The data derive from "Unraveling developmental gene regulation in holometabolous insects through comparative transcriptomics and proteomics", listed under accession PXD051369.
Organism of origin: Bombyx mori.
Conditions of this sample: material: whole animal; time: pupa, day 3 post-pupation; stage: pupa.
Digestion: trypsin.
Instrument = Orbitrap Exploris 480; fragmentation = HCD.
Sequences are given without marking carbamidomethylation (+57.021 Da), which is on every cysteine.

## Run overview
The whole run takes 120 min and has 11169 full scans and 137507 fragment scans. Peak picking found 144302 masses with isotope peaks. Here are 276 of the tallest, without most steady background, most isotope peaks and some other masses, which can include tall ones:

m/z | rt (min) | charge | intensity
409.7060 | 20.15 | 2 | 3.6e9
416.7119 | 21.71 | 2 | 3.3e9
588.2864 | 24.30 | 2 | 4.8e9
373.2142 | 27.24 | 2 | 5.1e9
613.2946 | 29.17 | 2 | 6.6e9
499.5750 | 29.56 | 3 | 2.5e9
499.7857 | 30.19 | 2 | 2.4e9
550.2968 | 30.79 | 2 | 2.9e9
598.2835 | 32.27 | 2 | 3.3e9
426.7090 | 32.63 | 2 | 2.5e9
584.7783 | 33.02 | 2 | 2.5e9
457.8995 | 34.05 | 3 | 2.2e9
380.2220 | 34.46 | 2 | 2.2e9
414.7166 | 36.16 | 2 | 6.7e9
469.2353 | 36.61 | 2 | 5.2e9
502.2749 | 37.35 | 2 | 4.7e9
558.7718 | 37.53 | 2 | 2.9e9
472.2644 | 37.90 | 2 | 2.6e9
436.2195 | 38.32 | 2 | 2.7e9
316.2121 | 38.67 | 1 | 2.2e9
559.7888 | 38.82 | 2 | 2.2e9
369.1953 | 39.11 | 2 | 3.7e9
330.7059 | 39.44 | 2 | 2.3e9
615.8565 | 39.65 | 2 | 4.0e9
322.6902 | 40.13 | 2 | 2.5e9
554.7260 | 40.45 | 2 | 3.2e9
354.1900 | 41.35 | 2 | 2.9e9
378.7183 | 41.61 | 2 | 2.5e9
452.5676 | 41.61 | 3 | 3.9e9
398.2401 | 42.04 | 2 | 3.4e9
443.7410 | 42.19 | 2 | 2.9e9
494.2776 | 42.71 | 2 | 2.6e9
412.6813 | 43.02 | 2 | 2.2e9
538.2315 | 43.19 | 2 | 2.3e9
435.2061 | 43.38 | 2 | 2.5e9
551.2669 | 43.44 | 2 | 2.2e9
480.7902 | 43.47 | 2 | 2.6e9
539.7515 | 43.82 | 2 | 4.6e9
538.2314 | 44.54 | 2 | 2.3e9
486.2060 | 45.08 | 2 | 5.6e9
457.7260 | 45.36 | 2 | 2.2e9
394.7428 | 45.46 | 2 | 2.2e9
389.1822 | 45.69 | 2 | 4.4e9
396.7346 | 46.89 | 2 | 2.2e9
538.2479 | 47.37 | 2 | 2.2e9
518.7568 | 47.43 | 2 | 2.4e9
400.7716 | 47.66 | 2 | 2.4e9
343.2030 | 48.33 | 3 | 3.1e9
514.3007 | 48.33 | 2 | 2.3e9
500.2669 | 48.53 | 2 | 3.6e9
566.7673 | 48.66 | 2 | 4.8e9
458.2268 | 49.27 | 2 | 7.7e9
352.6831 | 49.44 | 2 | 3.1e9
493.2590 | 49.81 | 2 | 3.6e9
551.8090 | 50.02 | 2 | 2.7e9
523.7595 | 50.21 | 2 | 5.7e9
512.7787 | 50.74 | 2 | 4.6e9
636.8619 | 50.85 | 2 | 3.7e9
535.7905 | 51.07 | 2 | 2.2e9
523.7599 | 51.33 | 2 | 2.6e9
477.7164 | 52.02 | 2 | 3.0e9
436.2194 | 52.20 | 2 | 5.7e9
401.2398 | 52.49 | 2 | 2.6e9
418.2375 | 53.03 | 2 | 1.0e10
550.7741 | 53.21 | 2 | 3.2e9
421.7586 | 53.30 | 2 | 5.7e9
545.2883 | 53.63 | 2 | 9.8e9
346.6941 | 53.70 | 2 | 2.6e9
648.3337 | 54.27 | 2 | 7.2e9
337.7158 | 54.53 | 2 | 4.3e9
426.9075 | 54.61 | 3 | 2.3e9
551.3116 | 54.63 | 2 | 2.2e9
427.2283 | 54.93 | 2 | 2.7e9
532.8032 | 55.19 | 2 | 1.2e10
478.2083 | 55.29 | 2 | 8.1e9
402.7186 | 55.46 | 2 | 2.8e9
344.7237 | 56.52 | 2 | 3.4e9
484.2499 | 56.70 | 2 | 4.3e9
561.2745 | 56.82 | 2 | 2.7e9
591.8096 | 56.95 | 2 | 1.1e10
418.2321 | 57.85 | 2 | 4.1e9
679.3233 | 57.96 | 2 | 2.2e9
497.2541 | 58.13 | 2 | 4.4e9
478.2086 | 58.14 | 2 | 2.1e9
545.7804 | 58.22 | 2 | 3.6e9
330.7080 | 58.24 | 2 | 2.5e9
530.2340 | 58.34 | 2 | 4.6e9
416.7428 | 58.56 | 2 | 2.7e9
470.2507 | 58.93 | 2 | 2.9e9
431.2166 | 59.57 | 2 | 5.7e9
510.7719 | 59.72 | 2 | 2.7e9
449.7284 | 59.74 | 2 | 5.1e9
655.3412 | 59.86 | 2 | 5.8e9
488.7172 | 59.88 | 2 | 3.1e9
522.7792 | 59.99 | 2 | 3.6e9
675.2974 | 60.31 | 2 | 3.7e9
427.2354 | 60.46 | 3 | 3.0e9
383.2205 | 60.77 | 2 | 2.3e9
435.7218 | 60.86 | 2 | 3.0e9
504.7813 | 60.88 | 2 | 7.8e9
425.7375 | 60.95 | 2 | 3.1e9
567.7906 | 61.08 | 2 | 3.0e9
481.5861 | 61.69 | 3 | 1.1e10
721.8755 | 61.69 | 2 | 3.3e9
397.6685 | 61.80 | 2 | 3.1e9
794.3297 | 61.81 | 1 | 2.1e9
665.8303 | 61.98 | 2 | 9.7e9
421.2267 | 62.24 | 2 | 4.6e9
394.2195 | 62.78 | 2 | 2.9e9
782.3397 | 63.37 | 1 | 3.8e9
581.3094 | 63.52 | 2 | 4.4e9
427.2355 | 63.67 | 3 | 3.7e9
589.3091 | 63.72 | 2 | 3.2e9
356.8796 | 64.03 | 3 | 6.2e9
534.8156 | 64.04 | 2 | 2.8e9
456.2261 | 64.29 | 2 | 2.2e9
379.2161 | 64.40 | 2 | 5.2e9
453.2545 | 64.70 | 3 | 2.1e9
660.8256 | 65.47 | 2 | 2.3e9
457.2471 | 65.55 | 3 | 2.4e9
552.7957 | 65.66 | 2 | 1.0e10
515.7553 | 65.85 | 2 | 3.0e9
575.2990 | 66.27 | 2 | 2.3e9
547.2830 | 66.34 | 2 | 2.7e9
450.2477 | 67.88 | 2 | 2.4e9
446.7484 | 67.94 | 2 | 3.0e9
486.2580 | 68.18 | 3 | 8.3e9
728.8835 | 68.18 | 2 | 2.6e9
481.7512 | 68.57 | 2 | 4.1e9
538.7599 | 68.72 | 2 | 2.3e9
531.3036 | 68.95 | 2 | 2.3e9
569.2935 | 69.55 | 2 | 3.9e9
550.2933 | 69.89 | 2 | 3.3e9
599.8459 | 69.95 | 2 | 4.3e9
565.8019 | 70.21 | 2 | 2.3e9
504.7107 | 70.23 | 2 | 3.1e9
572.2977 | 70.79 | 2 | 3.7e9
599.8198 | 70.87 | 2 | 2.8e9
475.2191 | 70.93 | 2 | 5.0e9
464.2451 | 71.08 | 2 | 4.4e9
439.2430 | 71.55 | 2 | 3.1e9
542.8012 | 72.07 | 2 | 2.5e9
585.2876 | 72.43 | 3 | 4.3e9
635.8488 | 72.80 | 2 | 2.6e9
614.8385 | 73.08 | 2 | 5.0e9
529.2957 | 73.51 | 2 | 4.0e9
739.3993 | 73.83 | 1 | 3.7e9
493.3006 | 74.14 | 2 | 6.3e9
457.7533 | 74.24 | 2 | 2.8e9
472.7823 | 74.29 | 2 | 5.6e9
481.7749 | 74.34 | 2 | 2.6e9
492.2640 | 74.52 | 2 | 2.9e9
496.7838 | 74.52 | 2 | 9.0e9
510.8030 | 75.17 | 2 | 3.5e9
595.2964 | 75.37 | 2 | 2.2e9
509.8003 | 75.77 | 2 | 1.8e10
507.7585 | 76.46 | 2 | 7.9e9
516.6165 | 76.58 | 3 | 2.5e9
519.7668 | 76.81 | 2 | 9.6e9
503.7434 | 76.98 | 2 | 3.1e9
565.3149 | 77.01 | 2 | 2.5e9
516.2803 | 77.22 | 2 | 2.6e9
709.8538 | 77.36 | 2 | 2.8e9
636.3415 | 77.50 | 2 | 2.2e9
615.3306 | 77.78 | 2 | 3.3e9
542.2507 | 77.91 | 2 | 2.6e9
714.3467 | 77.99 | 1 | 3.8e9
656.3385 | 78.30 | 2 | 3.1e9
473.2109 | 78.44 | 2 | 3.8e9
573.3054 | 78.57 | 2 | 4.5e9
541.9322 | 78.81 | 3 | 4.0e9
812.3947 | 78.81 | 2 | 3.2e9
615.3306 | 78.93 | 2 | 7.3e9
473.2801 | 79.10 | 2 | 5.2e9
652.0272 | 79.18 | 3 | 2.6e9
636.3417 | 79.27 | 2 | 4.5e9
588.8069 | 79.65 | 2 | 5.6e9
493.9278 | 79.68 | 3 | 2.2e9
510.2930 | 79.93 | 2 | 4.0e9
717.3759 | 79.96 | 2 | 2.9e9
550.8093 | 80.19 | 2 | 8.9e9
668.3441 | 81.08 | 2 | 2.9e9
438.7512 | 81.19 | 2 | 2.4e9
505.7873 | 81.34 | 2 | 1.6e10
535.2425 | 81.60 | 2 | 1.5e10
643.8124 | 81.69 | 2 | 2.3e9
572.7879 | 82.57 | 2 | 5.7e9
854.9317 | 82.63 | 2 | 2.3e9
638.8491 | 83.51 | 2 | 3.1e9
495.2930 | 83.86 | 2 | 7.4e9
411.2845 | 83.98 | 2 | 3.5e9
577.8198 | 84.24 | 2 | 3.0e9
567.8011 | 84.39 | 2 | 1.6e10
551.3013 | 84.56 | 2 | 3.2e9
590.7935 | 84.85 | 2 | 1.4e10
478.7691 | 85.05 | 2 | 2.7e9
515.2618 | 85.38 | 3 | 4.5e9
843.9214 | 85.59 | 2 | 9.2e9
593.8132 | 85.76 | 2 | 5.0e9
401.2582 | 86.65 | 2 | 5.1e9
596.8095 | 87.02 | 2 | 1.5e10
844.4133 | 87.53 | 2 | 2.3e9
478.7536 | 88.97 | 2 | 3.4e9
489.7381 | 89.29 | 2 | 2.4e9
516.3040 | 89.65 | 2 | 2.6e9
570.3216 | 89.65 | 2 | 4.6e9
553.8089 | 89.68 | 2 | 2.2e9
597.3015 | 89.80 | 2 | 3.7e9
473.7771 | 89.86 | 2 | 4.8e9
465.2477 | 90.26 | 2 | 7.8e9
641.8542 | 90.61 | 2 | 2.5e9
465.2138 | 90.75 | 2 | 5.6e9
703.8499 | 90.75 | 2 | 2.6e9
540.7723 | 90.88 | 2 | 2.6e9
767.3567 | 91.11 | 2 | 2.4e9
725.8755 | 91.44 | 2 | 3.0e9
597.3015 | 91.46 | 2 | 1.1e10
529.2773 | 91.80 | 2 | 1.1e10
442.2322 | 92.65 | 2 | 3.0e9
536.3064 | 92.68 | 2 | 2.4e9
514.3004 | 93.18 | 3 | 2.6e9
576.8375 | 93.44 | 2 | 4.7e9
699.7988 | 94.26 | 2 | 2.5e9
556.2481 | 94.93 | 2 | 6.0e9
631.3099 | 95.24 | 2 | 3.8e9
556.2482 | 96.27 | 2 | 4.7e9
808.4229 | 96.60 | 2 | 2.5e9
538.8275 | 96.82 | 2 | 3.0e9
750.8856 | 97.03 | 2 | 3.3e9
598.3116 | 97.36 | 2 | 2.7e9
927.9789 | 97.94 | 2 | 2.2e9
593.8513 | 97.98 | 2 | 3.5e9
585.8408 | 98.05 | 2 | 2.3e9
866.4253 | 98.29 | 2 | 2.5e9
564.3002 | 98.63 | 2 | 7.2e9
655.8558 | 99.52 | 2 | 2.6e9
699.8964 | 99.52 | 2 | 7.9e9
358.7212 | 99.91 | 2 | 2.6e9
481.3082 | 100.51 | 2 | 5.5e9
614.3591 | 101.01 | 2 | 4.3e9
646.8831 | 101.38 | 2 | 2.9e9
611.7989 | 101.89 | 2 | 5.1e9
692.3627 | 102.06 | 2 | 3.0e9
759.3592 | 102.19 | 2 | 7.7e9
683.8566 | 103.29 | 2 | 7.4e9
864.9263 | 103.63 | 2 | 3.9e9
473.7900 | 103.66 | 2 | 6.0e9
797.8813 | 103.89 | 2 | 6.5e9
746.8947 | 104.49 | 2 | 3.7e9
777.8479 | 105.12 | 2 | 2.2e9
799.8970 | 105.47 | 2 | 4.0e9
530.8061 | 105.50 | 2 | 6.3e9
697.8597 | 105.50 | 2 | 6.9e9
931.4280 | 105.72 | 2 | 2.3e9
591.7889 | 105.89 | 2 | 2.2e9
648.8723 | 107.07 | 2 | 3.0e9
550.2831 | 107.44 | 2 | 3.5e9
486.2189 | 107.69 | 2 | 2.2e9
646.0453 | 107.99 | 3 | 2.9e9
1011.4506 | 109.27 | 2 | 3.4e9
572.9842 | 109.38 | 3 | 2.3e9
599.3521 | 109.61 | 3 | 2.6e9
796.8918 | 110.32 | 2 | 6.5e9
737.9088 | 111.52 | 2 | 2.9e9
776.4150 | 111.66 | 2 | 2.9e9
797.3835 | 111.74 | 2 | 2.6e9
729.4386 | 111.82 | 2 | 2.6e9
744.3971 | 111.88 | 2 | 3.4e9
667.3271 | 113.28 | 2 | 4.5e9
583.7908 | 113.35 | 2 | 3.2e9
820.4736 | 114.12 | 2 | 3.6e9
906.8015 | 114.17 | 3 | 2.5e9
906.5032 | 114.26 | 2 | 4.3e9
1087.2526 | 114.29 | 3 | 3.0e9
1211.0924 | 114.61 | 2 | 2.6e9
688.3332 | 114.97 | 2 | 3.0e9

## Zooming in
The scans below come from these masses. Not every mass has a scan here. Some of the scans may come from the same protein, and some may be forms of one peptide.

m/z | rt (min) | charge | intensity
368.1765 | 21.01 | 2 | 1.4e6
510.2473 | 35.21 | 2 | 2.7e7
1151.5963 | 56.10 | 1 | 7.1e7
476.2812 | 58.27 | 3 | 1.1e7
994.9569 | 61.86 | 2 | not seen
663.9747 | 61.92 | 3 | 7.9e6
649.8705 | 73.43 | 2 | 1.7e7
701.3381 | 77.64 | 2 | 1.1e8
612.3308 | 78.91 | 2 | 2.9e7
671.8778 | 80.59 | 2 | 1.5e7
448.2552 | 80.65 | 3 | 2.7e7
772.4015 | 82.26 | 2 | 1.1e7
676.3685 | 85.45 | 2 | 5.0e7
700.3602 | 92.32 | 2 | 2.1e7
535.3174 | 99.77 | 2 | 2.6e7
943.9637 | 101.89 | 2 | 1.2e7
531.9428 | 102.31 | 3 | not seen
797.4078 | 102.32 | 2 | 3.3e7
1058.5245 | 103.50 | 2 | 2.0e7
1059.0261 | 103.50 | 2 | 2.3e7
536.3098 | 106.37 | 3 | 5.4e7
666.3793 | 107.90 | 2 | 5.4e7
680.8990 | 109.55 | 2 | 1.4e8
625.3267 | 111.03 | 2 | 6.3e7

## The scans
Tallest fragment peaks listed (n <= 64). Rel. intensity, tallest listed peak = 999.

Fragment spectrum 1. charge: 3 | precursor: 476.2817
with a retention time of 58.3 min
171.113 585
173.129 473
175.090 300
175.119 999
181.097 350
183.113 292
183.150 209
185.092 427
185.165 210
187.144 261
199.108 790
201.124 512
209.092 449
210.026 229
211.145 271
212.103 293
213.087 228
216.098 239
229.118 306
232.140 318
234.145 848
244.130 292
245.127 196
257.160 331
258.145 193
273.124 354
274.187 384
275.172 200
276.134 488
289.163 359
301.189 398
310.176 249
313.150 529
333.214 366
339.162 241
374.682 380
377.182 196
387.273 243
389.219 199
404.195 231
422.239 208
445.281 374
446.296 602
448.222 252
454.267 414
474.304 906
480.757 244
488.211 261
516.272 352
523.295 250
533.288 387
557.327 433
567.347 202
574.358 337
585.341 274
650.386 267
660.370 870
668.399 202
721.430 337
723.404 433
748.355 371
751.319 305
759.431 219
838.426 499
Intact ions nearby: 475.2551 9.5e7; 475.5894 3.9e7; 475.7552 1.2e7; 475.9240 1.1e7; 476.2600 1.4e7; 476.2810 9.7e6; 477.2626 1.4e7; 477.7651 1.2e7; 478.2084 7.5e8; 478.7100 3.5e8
Ion assignments:
445.281	y4
660.370	y6
759.431	y7
244.130	b2
454.267	b4
567.347	b5
668.399	b6
422.239	y8-17^2
275.172	b5-18^2
650.386	b6-18
Suggested sequence: KDPIITVSQGQLK - 0.80 or KDPIITVSQGLQK - 0.05
These differ by one swap of neighbours.

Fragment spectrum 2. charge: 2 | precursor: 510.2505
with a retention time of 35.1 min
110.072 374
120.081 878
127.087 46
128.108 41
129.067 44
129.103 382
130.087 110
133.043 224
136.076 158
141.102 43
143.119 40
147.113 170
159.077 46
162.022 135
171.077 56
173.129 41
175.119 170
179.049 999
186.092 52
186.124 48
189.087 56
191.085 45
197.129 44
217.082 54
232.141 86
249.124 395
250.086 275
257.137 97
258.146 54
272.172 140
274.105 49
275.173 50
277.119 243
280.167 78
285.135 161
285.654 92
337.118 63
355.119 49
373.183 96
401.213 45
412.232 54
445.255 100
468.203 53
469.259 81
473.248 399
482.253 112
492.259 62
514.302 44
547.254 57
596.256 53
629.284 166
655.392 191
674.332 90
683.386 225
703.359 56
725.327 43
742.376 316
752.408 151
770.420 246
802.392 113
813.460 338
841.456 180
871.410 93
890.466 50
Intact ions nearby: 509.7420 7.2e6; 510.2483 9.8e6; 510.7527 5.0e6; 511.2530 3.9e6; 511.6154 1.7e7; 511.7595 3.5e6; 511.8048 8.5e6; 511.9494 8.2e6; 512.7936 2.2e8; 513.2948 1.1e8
Ion assignments:
147.113	y1
275.173	y2
412.232	y3
469.259	y4
629.284	y5
742.376	y6
871.410	y7
277.119	b2
129.103	y1-18
130.087	y1-17
258.146	y2-17
249.124	a2
355.119	CGH internal
468.203	LCGH internal
110.072	immonium H
120.081	immonium F
133.043	immonium C(cam)
Suggested sequence: FELCGHQK isolated at M+1 - 0.90

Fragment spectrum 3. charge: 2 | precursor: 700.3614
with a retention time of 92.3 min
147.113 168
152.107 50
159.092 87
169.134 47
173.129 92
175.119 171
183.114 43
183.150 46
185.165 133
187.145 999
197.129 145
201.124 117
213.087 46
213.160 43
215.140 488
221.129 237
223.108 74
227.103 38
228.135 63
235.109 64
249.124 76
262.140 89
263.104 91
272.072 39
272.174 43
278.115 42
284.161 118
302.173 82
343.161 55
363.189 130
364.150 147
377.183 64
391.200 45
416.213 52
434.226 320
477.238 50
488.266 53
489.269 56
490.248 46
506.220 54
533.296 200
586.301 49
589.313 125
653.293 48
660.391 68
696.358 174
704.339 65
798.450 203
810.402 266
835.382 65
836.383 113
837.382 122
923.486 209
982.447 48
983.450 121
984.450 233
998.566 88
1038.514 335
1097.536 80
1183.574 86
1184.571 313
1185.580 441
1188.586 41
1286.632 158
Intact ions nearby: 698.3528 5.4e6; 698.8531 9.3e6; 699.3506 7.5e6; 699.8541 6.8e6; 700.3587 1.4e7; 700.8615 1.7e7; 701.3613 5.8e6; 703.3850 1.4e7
Ion assignments:
147.113	y1
262.140	y2
363.189	y3
434.226	y4
533.296	y5
696.358	y6
810.402	y7
923.486	y8
1038.514	y9
1185.580	y10
1286.632	y11
215.140	b2
477.238	b4
416.213	y4-18
197.129	b2-18
187.145	a2
221.129	TF-28 internal
228.135	LN internal
235.109	FD-28 internal
249.124	TF internal
263.104	FD internal
278.115	NY internal
343.161	DLN internal
364.150	TFD internal
377.183	NYV internal
391.200	LNY internal
Suggested sequence: ITFDLNYVATDK - 0.99

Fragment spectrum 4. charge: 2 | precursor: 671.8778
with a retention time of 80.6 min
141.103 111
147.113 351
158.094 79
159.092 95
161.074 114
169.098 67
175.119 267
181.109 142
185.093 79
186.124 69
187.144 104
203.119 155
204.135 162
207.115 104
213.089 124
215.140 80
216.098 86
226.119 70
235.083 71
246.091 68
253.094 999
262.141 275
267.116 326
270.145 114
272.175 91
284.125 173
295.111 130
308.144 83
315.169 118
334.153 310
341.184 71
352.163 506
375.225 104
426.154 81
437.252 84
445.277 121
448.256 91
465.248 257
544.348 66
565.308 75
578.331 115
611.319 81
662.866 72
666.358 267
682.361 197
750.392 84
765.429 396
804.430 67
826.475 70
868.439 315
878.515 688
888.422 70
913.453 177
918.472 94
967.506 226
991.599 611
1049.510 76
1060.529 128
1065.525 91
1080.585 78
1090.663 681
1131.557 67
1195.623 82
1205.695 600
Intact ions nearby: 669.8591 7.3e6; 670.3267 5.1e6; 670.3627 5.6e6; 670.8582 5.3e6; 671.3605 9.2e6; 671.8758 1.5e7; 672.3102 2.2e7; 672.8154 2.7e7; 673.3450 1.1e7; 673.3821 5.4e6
Ion assignments:
175.119	y1
565.308	y4
666.358	y5
765.429	y6
878.515	y7
991.599	y8
1090.663	y9
1205.695	y10
253.094	b2
352.163	b3
465.248	b4
578.331	b5
158.094	y1-17
235.083	b2-18
334.153	b3-18
437.252	a4
662.866	precursor-18^2
187.144	TL-28 internal
215.140	TL internal
Suggested sequence: HDVILVTLNYR - 0.99

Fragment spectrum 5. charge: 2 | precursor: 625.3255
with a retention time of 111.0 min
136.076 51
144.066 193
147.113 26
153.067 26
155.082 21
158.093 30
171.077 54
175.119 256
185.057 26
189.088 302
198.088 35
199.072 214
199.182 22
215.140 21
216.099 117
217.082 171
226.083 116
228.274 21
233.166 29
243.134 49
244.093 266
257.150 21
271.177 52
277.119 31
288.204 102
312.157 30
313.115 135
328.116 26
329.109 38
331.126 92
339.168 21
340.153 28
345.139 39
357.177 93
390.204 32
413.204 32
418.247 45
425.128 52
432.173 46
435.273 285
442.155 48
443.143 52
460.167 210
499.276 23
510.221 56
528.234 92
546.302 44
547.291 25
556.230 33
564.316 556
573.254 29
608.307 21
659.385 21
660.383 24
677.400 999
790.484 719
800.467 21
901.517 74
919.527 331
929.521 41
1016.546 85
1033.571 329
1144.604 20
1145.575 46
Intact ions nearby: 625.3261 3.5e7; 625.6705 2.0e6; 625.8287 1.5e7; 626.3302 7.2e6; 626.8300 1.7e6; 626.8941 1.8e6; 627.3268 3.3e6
Ion assignments:
175.119	y1
288.204	y2
435.273	y3
564.316	y4
677.400	y5
790.484	y6
919.527	y7
1033.571	y8
217.082	b2
331.126	b3
460.167	b4
573.254	b5
158.093	y1-17
271.177	y2-17
418.247	y3-17
546.302	y4-18
547.291	y4-17
659.385	y5-18
901.517	y7-18
1016.546	y8-17
199.072	b2-18
313.115	b3-18
442.155	b4-18
443.143	b4-17
556.230	b5-17
189.088	a2
432.173	a4
198.088	TN-18 internal
215.140	EL-28 internal
216.099	TN internal
226.083	NE-18 internal
243.134	EL internal
244.093	NE internal
277.119	EF internal
339.168	NEL-18 internal
345.139	TNE internal
357.177	NEL internal
390.204	LEF internal
Suggested sequence: DTNELLEFLR - 0.99

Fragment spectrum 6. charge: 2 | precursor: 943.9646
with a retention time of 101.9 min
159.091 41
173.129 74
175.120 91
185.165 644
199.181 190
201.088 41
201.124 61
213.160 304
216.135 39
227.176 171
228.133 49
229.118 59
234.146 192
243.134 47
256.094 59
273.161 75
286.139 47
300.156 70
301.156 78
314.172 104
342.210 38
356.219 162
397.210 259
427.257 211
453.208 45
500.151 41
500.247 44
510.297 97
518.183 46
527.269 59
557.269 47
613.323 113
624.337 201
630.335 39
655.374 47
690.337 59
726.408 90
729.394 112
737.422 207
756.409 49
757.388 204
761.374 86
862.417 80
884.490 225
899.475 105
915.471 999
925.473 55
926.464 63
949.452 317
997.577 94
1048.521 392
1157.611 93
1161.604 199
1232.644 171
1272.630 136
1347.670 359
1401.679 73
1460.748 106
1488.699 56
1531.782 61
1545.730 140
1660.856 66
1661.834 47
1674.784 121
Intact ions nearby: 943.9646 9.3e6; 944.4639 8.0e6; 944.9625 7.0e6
Ion assignments:
234.146	y2
397.210	y3
510.297	y4
624.337	y5
737.422	y6
884.490	y7
997.577	y8
1157.611	y9
1272.630	y10
1401.679	y11
1488.699	y12
1545.730	y13
1674.784	y14
213.160	b2
216.135	y2-18
185.165	a2
286.139	VEG internal
Suggested sequence: LVEGSEDCLFLNIYSK - 0.99

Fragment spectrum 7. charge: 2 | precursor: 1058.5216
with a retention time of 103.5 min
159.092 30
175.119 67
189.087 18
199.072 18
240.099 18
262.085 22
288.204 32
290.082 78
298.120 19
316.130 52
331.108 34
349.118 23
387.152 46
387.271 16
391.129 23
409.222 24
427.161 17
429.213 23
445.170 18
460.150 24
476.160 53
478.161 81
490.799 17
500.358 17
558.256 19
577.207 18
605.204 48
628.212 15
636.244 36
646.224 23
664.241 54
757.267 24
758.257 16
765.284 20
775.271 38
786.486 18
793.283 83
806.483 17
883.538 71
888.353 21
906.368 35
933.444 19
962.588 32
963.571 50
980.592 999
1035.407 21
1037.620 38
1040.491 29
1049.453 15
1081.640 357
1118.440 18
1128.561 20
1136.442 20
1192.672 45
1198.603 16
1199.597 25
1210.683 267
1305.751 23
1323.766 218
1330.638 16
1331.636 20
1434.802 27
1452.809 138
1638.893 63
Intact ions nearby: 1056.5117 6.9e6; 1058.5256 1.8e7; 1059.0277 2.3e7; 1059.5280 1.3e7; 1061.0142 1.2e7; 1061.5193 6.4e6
Ion assignments:
175.119	y1
288.204	y2
387.271	y3
500.358	y4
786.486	y7
883.538	y8
980.592	y9
490.799	y9^2
1081.640	y10
1210.683	y11
1323.766	y12
1452.809	y13
1638.893	y14
189.087	b2
349.118	b3
478.161	b4
664.241	b5
793.283	b6
906.368	b7
1035.407	b8
962.588	y9-18
963.571	y9-17
1192.672	y11-18
1305.751	y12-18
1434.802	y13-18
331.108	b3-18
460.150	b4-18
646.224	b5-18
775.271	b6-18
888.353	b7-18
1118.440	b9-18
636.244	a5
765.284	a6
262.085	TC internal
290.082	CE internal
298.120	EW-18 internal
316.130	EW internal
391.129	TCE internal
427.161	EWE-18 internal
429.213	WEL internal
445.170	EWE internal
476.160	CEW internal
558.256	EWEL internal
577.207	TCEW internal
605.204	CEWE internal
159.092	immonium W
Suggested sequence: STCEWELETPPGTQLVLR - 0.99

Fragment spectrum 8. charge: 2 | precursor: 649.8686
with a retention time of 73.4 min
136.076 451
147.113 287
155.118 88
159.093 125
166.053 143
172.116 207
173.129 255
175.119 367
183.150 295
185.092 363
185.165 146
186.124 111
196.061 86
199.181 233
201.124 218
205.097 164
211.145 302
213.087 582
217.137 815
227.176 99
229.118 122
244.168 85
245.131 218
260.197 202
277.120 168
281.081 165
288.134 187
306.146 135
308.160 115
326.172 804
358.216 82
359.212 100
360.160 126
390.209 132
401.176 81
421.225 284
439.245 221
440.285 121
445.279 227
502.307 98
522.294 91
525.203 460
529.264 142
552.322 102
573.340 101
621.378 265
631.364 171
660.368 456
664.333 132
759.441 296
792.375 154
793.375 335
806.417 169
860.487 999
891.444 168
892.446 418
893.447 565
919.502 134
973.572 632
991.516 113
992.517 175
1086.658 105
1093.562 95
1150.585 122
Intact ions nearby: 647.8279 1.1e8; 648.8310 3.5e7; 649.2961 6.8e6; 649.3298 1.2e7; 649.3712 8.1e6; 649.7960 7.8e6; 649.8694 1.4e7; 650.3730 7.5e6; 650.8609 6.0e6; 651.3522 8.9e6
Ion assignments:
147.113	y1
260.197	y2
445.279	y4
573.340	y5
660.368	y6
759.441	y7
860.487	y8
973.572	y9
1086.658	y10
213.087	b2
326.172	b3
308.160	b3-18
522.294	b5-18
185.092	a2
401.176	SQGQ internal
Suggested sequence: DPIITVSQGQLK - 0.99

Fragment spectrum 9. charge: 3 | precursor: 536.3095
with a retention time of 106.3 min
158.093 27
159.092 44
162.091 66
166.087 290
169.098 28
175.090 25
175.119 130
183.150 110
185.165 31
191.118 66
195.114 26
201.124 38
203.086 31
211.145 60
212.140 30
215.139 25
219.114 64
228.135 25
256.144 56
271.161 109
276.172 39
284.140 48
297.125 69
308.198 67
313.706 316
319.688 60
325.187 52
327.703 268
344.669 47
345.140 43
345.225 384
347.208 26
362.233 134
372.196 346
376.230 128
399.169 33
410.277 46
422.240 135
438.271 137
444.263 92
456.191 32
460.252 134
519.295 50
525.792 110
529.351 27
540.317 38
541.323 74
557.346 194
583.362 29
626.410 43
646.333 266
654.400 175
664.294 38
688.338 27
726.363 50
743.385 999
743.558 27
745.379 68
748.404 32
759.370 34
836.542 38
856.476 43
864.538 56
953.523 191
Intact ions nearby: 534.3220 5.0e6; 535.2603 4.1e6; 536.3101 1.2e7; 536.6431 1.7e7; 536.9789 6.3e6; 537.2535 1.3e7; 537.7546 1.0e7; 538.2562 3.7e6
Ion assignments:
175.119	y1
345.225	y3
460.252	y4
646.333	y5
743.385	y6
372.196	y6^2
856.476	y7
953.523	y8
525.792	y9^2
276.172	b2
347.208	b3
444.263	b4
557.346	b5
654.400	b6
327.703	b6^2
376.230	b7^2
864.538	b8
158.093	y1-17
726.363	y6-17
540.317	b5-17
529.351	a5
836.542	a8
169.098	AP internal
183.150	PL-28 internal
195.114	PP internal
211.145	PL internal
256.144	PW-28 internal
284.140	PW internal
308.198	PLP internal
399.169	PWD internal
410.277	KAPL internal
456.191	PWDG internal
159.092	immonium W
Suggested sequence: FKAPLPPLPWDGIR - 0.99

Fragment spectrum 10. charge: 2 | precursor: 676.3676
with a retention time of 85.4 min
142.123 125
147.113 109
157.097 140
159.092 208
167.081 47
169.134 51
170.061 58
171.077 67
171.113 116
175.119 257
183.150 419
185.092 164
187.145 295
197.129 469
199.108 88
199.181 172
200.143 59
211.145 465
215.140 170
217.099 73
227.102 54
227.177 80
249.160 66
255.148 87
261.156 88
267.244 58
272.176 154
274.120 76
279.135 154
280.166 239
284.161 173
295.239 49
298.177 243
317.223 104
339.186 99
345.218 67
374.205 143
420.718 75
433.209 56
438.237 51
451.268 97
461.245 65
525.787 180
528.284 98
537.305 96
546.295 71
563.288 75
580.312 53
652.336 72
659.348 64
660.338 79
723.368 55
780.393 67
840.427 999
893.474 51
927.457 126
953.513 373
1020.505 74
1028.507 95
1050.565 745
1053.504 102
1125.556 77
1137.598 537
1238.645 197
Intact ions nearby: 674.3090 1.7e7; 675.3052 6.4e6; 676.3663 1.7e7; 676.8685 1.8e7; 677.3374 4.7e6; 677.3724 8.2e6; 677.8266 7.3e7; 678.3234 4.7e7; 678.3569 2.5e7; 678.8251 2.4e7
Ion assignments:
175.119	y1
451.268	y3
580.312	y4
339.186	y5^2
840.427	y6
420.718	y6^2
953.513	y7
1050.565	y8
525.787	y8^2
1137.598	y9
1238.645	y10
215.140	b2
563.288	y4-17
659.348	y5-18
660.338	y5-17
197.129	b2-18
284.161	b3-18
187.145	a2
157.097	SP-28 internal
167.081	SP-18 internal
183.150	PL-28 internal
185.092	SP internal
199.108	PE-28 internal
211.145	PL internal
227.102	PE internal
280.166	SPL-18 internal
298.177	SPL internal
461.245	SPLY internal
Suggested sequence: ITSPLYPEIYR - 0.99

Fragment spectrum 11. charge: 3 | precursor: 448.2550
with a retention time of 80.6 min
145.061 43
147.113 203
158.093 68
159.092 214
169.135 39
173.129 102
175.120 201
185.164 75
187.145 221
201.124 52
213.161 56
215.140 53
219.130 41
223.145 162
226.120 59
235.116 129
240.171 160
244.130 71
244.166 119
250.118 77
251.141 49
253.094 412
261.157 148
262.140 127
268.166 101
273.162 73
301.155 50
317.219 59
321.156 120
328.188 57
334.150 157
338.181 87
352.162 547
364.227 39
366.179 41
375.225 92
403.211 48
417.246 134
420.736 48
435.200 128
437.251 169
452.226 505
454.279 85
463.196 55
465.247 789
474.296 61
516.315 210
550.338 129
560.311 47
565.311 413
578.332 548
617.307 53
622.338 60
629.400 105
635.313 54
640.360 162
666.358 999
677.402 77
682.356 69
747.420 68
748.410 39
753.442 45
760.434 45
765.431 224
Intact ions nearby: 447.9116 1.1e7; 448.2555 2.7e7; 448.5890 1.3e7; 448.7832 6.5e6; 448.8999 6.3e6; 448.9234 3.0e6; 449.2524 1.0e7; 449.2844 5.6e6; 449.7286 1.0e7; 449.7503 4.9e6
The same neutral mass as scan 4, at another charge and at about the same time. Recurring here: that scan's b2, b3, b4, b5, y1, y4, y5 and y6.
Ion assignments:
175.120	y1
338.181	y2
452.226	y3
565.311	y4
666.358	y5
765.431	y6
364.227	y9^3
253.094	b2
352.162	b3
465.247	b4
578.332	b5
677.402	b6
158.093	y1-17
321.156	y2-17
435.200	y3-17
747.420	y6-18
334.150	b3-18
760.434	b7-18
437.251	a4
550.338	a5
173.129	VT-28 internal
185.164	VI-28 internal
187.145	TL-28 internal
201.124	VT internal
213.161	VI internal
215.140	TL internal
328.188	DVI internal
Suggested sequence: HDVILVTLNYR - 0.99

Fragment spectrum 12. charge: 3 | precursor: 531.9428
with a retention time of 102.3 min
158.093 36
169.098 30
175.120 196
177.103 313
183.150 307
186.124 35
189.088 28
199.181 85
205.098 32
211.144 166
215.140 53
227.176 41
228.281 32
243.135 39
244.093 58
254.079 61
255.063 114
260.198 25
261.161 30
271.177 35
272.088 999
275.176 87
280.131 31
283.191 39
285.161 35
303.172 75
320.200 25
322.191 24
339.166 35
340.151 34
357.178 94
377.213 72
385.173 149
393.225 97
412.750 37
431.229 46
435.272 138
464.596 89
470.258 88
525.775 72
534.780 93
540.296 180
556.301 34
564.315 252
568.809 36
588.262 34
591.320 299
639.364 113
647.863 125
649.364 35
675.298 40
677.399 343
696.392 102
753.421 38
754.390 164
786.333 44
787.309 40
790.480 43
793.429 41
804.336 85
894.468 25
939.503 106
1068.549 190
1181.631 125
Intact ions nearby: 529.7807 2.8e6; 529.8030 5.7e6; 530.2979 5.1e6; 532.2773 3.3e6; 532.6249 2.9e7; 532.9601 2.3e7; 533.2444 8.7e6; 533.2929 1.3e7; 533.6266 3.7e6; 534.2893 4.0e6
Compared with scan 5, this peptide measures about 344.17 Da heavier. The peaks in common include scan 5's y1, y3, y4, y5 and y6. Shifted by that mass: scan 5's b3 to 675.298 (b6 here), b4 to 804.336 (b7 here).
Ion assignments:
175.120	y1
435.272	y3
564.315	y4
677.399	y5
790.480	y6
675.298	b6
804.336	b7
158.093	y1-17
271.177	y2-17
786.333	b7-18
787.309	b7-17
189.088	a2
Suggested sequence: DTKDTNELLEFLR - 0.99

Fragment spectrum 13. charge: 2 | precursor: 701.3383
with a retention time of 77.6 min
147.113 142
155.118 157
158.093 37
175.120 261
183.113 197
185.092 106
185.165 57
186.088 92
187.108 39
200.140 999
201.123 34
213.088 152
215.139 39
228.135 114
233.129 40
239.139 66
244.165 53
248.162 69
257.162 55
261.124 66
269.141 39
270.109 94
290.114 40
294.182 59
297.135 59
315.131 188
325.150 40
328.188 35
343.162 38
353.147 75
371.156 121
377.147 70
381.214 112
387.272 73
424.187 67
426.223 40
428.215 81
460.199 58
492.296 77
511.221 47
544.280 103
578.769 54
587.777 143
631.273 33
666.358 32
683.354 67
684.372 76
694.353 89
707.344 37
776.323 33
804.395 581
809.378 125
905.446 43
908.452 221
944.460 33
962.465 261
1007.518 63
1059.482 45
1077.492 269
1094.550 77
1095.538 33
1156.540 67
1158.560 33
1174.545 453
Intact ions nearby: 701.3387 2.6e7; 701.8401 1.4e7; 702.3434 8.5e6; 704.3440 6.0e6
Ion assignments:
147.113	y1
294.182	y2
381.214	y3
544.280	y4
707.344	y5
804.395	y6
905.446	y7
962.465	y8
1077.492	y9
1174.545	y10
587.777	y10^2
228.135	b2
944.460	y8-18
1059.482	y9-18
1156.540	y10-18
578.769	y10-18^2
200.140	a2
185.092	PD-28 internal
213.088	PD internal
233.129	PY-28 internal
261.124	PY internal
270.109	PDG internal
371.156	PDGT internal
424.187	PYY internal
511.221	PYYS internal
631.273	PDGTPY internal
Suggested sequence: NLPDGTPYYSFK - 0.99

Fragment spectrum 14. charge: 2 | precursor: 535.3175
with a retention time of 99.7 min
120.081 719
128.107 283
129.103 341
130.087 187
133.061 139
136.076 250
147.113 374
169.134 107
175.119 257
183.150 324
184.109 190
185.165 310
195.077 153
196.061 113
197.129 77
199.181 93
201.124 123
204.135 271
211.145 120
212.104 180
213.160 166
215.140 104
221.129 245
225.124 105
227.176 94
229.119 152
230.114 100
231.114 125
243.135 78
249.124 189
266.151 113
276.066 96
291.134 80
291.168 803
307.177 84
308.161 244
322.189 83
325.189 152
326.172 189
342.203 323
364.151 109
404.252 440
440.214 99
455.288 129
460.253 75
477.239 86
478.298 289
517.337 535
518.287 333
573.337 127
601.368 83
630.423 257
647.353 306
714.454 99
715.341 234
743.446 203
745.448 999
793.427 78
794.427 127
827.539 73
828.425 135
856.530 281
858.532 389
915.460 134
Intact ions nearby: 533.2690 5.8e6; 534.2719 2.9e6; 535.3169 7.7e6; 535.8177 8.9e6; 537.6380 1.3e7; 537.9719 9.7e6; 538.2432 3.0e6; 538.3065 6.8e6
Ion assignments:
147.113	y1
204.135	y2
291.168	y3
404.252	y4
517.337	y5
630.423	y6
745.448	y7
858.532	y8
478.298	y9^2
212.104	b2
325.189	b3
440.214	b4
129.103	y1-18
130.087	y1-17
195.077	b2-17
307.177	b3-18
308.161	b3-17
184.109	a2
183.150	PL-28 internal
199.181	IL-28 internal
201.124	IS internal
211.145	PL internal
227.176	IL internal
229.119	LD internal
326.172	PLD internal
342.203	LDI internal
455.288	LDIL internal
Suggested sequence: NPLDILISGK - 0.99
Probably co-isolated: LVLGLIVEGR (2+), giving y1 175.119, b2 213.160, y4 460.253, y5 573.337, y7 743.446, y8 856.530

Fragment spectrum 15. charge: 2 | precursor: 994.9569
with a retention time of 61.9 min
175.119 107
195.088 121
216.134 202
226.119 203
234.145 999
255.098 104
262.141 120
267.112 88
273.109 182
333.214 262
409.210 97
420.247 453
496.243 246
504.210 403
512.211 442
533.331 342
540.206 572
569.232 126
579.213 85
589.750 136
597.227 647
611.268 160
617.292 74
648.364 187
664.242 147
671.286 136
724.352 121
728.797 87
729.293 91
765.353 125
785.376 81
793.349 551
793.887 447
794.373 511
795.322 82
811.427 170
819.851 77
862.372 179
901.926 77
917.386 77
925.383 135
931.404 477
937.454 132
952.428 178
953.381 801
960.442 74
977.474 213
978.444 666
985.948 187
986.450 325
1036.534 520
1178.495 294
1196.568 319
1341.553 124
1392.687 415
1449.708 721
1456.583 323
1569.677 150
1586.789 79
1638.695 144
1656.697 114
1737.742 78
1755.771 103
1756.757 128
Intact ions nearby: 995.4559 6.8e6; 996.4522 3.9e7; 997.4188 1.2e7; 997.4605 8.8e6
Ion assignments:
234.145	y2
333.214	y3
420.247	y4
533.331	y5
648.364	y6
811.427	y7
1036.534	y9
1196.568	y10
1392.687	y12
1449.708	y13
793.887	y14^2
901.926	y16^2
540.206	b5
597.227	b6
793.349	b8
953.381	b9
1178.495	b11
589.750	b11^2
1341.553	b12
671.286	b12^2
1456.583	b13
728.797	b13^2
1569.677	b14
1656.697	b15
1755.771	b16
216.134	y2-18
785.376	y14-17^2
579.213	b6-18
1638.695	b15-18
819.851	b15-18^2
512.211	a5
569.232	a6
765.353	a8
925.383	a9
985.948	precursor-18^2
986.450	precursor-17^2
195.088	HG internal
226.119	PQ internal
267.112	EH internal
504.210	PQYD internal
617.292	PQYDL internal
729.293	b13^2 isotope
Suggested sequence: DASEHGPVCPQYDLSVSK - 0.99

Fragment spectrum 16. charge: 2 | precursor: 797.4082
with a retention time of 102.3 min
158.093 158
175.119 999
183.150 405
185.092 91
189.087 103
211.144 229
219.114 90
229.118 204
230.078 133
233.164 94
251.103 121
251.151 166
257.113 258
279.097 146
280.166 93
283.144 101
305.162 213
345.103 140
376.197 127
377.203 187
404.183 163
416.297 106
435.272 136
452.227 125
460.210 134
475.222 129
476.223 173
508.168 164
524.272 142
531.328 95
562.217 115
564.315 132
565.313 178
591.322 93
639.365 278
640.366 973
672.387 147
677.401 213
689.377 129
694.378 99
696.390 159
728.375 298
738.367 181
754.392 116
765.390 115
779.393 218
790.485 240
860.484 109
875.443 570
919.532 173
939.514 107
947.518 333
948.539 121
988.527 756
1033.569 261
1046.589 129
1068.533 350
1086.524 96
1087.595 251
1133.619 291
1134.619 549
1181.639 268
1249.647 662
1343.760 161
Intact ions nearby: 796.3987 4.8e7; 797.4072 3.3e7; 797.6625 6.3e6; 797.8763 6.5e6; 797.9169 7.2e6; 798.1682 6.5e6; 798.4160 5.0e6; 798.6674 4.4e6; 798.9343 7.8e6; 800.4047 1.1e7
Same neutral mass as scan 12, at another charge and at about the same time. Shared peaks include that scan's y1, y3, y4, y5 and y6.
Ion assignments:
175.119	y1
435.272	y3
564.315	y4
677.401	y5
790.485	y6
919.532	y7
1033.569	y8
1134.619	y9
1249.647	y10
689.377	y11^2
460.210	b4
158.093	y1-17
189.087	a2
Suggested sequence: DTKDTNELLEFLR - 0.99
Probably co-isolated: LHLQGTDYGTFLANEPSPLSVSTIDDKLR (4+), giving b2 251.151, y3 416.297, y4 531.328, b7 765.390, y7 860.484, y8 947.518, y9 1046.589, b10 1086.524, y10 1133.619, y12 1343.760

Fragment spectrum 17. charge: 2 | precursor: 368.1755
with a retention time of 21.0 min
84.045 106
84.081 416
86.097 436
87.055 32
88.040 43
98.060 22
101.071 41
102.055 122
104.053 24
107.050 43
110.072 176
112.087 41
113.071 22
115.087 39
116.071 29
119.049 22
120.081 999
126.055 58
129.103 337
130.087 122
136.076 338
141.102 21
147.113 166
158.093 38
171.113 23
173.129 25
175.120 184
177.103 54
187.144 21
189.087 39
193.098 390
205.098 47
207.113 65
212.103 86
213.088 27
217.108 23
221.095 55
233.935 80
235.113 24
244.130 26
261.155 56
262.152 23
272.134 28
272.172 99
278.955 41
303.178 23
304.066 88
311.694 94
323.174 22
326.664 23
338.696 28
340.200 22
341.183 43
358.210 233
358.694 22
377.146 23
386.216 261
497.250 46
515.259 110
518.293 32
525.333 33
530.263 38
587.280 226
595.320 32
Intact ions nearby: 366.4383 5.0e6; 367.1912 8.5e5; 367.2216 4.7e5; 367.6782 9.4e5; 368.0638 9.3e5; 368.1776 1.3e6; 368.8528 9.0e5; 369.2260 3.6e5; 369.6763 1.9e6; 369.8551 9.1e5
Ion assignments:
147.113	y1
261.155	y2
358.210	y3
530.263	y5
587.280	y6
205.098	b2
377.146	b4
129.103	y1-18
130.087	y1-17
244.130	y2-17
340.200	y3-18
341.183	y3-17
177.103	a2
84.081	immonium K-17
87.055	immonium N
88.040	immonium D
120.081	immonium F
Suggested sequence: FGGDPNK isolated at M+1 - 0.90

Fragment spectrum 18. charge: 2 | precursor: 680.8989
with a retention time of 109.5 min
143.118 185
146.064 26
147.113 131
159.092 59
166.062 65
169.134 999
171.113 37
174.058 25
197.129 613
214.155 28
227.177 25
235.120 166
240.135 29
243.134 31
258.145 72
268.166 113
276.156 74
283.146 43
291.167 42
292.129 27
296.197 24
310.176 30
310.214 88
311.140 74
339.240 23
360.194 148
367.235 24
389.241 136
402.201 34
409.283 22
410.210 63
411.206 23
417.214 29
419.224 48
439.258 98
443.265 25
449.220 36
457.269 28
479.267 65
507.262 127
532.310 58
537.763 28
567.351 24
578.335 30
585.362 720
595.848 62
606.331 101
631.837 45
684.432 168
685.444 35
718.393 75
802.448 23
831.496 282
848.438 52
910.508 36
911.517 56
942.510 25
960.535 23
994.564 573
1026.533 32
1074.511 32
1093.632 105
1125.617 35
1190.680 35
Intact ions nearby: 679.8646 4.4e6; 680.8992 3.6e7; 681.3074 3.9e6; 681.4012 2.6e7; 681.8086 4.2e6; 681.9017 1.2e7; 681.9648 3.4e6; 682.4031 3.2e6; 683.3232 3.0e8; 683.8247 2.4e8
Ion assignments:
147.113	y1
276.156	y2
389.241	y3
585.362	y5
684.432	y6
831.496	y7
994.564	y8
1093.632	y9
1190.680	y10
595.848	y10^2
171.113	b2
268.166	b3
367.235	b4
258.145	y2-18
567.351	y5-18
143.118	a2
339.240	a4
169.134	PV-28 internal
197.129	PV internal
243.134	IE internal
283.146	YF-28 internal
296.197	VPV internal
310.214	LPV internal
311.140	YF internal
360.194	PVY internal
409.283	VPVI internal
410.210	VYF internal
439.258	PVIE internal
443.265	FVPV internal
507.262	PVYF internal
606.331	PVYFV internal
Suggested sequence: GLPVYFVPVIEK - 0.99

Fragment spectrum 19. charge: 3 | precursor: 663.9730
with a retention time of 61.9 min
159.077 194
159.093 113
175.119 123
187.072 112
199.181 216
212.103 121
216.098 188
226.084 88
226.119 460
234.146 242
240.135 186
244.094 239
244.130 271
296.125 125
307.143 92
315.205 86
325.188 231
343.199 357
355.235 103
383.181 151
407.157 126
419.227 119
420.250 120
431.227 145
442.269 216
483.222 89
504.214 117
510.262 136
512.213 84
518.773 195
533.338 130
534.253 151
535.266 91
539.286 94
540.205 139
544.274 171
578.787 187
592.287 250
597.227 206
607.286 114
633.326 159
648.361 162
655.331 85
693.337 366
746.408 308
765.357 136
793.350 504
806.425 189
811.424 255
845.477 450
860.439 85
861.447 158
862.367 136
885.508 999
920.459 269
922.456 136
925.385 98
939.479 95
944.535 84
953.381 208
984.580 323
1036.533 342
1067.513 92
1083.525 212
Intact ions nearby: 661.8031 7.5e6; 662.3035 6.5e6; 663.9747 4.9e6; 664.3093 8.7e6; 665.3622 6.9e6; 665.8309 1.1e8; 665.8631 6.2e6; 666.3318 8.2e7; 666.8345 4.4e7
Ion assignments:
234.146	y2
420.250	y4
533.338	y5
648.361	y6
811.424	y7
939.479	y8
1036.533	y9
518.773	y9^2
187.072	b2
540.205	b5
597.227	b6
793.350	b8
953.381	b9
315.205	y3-18
922.456	y8-17
510.262	y9-17^2
159.077	a2
512.213	a5
765.357	a8
925.385	a9
407.157	QYD internal
504.214	PQYD internal
Suggested sequence: DASEHGPVCPQYDLSVSK isolated at M+1 - 0.99

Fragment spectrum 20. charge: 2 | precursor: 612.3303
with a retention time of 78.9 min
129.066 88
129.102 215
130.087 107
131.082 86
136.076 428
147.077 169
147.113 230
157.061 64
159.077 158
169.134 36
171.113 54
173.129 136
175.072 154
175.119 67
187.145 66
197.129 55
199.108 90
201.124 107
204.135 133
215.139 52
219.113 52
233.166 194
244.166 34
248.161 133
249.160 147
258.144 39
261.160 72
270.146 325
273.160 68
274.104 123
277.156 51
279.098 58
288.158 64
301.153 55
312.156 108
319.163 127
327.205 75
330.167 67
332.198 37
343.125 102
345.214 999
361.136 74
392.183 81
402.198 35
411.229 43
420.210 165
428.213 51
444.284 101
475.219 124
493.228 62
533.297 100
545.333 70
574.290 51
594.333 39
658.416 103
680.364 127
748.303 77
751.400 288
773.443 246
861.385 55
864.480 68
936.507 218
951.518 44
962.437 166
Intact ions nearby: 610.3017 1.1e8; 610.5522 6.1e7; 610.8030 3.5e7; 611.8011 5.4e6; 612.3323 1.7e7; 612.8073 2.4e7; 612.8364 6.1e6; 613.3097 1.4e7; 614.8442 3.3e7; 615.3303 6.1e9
Ion assignments:
147.113	y1
248.161	y2
345.214	y3
444.284	y4
545.333	y5
658.416	y6
773.443	y7
936.507	y8
175.072	b2
288.158	b3
129.102	y1-18
130.087	y1-17
327.205	y3-18
157.061	b2-18
270.146	b3-18
147.077	a2
169.134	VP-28 internal
171.113	PT-28 internal
173.129	SL-28 internal
187.145	LT-28 internal
197.129	VP internal
199.108	PT internal
201.124	SL internal
215.139	LT internal
249.160	LY-28 internal
277.156	LY internal
279.098	YD internal
312.156	DLT-18 internal
330.167	DLT internal
392.183	LYD internal
493.228	YDLT internal
136.076	immonium Y
Suggested sequence: SSLYDLTVPTK - 0.99

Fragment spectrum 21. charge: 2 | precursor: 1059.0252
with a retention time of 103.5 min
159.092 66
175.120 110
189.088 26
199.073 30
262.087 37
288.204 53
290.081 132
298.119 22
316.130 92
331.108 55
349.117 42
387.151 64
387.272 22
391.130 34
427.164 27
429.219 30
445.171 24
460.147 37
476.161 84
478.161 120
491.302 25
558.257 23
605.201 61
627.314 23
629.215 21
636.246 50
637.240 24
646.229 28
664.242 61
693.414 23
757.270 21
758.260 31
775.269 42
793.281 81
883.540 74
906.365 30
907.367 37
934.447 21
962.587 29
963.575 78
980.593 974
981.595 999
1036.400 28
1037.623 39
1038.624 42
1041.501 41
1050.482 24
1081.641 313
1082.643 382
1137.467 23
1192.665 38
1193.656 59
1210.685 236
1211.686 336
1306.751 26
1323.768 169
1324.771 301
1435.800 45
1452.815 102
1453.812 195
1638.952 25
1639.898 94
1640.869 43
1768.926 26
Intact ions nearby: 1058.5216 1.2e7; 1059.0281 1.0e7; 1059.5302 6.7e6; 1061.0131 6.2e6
Ion assignments:
175.120	y1
288.204	y2
387.272	y3
883.540	y8
980.593	y9
1081.641	y10
1210.685	y11
1323.768	y12
1452.815	y13
189.088	b2
349.117	b3
478.161	b4
664.242	b5
793.281	b6
906.365	b7
962.587	y9-18
963.575	y9-17
1192.665	y11-18
1193.656	y11-17
1306.751	y12-17
331.108	b3-18
460.147	b4-18
646.229	b5-18
775.269	b6-18
636.246	a5
262.087	TC internal
290.081	CE internal
298.119	EW-18 internal
316.130	EW internal
391.130	TCE internal
427.164	EWE-18 internal
445.171	EWE internal
476.161	CEW internal
558.257	EWEL internal
605.201	CEWE internal
159.092	immonium W
907.367	b7 isotope
981.595	y9 isotope
1082.643	y10 isotope
1211.686	y11 isotope
1324.771	y12 isotope
1453.812	y13 isotope
Suggested sequence: STCEWELETPPGTQLVLR isolated at M+1 - 0.99

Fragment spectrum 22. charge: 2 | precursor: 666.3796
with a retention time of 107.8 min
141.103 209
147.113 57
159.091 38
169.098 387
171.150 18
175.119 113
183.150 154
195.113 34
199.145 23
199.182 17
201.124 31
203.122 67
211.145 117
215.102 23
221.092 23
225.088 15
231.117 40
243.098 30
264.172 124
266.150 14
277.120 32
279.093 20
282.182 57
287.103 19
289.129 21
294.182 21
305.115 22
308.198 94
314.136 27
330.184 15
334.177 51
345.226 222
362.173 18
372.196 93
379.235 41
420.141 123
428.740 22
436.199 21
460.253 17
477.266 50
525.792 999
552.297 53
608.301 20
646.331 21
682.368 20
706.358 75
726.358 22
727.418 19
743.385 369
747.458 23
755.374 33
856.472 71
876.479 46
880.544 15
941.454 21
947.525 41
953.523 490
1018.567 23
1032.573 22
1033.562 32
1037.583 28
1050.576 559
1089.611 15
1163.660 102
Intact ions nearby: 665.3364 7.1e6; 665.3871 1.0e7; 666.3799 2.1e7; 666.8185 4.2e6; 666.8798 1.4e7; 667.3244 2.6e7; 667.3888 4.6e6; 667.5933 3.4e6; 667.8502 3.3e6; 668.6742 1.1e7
Against scan 9, this peptide measures about 275.16 Da lighter. Shared peaks include that scan's y3, y4, y5, y6, y6^2, y7, y8 and y9^2. Moved by the same mass: that scan's b4 to 169.098 (b2 here), b5 to 282.182 (b3 here), b6 to 379.235 (b4 here).
Ion assignments:
175.119	y1
345.226	y3
460.253	y4
646.331	y5
743.385	y6
372.196	y6^2
856.472	y7
428.740	y7^2
953.523	y8
477.266	y8^2
1050.576	y9
525.792	y9^2
1163.660	y10
169.098	b2
282.182	b3
379.235	b4
726.358	y6-17
1032.573	y9-18
264.172	b3-18
141.103	a2
183.150	PL-28 internal
195.113	PP internal
211.145	PL internal
308.198	PLP internal
706.358	PPLPWD internal
159.091	immonium W
Suggested sequence: APLPPLPWDGIR - 0.99

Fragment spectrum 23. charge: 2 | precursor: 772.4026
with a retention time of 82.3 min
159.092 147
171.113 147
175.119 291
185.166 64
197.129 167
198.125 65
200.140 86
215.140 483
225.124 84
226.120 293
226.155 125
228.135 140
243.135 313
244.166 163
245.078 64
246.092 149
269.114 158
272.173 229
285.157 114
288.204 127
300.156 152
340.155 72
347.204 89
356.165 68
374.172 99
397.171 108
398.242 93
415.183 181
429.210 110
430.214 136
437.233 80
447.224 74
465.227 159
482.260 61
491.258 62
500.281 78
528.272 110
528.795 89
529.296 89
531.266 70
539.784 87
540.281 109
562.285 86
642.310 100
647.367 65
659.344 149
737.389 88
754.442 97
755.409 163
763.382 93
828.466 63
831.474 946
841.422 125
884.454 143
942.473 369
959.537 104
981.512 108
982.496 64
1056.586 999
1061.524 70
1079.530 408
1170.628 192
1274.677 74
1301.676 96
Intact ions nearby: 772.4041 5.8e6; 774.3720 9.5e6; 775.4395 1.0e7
Ion assignments:
175.119	y1
272.173	y2
831.474	y7
959.537	y8
1056.586	y9
528.795	y9^2
1170.628	y10
1301.676	y11
243.135	b2
374.172	b3
225.124	b2-18
356.165	b3-18
215.140	a2
197.129	VP internal
198.125	PQ-28 internal
226.120	PQ internal
246.092	MN internal
529.296	y9^2 isotope
Suggested sequence: EIMNPQPSYLVPR - 0.99

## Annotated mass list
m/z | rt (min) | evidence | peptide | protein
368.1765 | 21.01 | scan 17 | FGGDPNK isolated at M+1 | Carboxylic ester hydrolase (A0A8R2AMV7)
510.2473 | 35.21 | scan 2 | FELCGHQK isolated at M+1 | Cubilin (A0A8R2R269)
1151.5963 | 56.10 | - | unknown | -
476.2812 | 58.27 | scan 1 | KDPIITVSQGQLK (uncertain) | Carboxylic ester hydrolase (A0A8R2AMV7), if the peptide is right
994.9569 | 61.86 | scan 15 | DASEHGPVCPQYDLSVSK | Carboxylic ester hydrolase (A0A8R2AMV7)
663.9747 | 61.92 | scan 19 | DASEHGPVCPQYDLSVSK isolated at M+1 | Carboxylic ester hydrolase (A0A8R2AMV7)
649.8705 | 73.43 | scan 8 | DPIITVSQGQLK | Carboxylic ester hydrolase (A0A8R2AMV7)
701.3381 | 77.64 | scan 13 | NLPDGTPYYSFK | Carboxylic ester hydrolase (A0A8R2AMV7)
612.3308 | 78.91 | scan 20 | SSLYDLTVPTK | Cubilin (A0A8R2R269)
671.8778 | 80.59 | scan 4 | HDVILVTLNYR | Carboxylic ester hydrolase (A0A8R2AMV7)
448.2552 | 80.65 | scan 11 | HDVILVTLNYR | Carboxylic ester hydrolase (A0A8R2AMV7)
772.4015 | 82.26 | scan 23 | EIMNPQPSYLVPR | Carboxylic ester hydrolase (A0A8R2AMV7)
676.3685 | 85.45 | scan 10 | ITSPLYPEIYR | Cubilin (A0A8R2R269)
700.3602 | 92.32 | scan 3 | ITFDLNYVATDK | Cubilin (A0A8R2R269)
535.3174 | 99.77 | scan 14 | NPLDILISGK | Carboxylic ester hydrolase (A0A8R2AMV7)
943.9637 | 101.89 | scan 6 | LVEGSEDCLFLNIYSK | Carboxylic ester hydrolase (A0A8R2AMV7)
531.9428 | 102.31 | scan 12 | DTKDTNELLEFLR | Carboxylic ester hydrolase (A0A8R2AMV7)
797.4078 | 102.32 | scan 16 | DTKDTNELLEFLR | Carboxylic ester hydrolase (A0A8R2AMV7)
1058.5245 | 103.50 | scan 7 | STCEWELETPPGTQLVLR | Cubilin (A0A8R2R269)
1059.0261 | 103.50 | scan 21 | STCEWELETPPGTQLVLR isolated at M+1 | Cubilin (A0A8R2R269)
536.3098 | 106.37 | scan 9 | FKAPLPPLPWDGIR | Carboxylic ester hydrolase (A0A8R2AMV7)
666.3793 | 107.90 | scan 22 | APLPPLPWDGIR | Carboxylic ester hydrolase (A0A8R2AMV7)
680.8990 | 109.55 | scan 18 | GLPVYFVPVIEK | Carboxylic ester hydrolase (A0A8R2AMV7)
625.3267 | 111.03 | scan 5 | DTNELLEFLR | Carboxylic ester hydrolase (A0A8R2AMV7)

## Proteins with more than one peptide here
- Scans 2, 3, 7, 10, 20 and 21: 5 peptides of Cubilin (A0A8R2R269). These scans cover residues 3442-3460, 3602-3613, 3628-3638 and 3641-3658 of its 3726 residues.
- Scans 4, 5, 6, 8, 9, 11, 12, 13, 14, 15, 16, 17, 18, 19, 22 and 23: 13 peptides of Carboxylic ester hydrolase (A0A8R2AMV7). These scans cover residues 26-37, 42-53, 67-114, 152-162, 199-205, 265-277, 300-311, 323-332 and 359-371 of its 561 residues. Scan 1 may belong here too.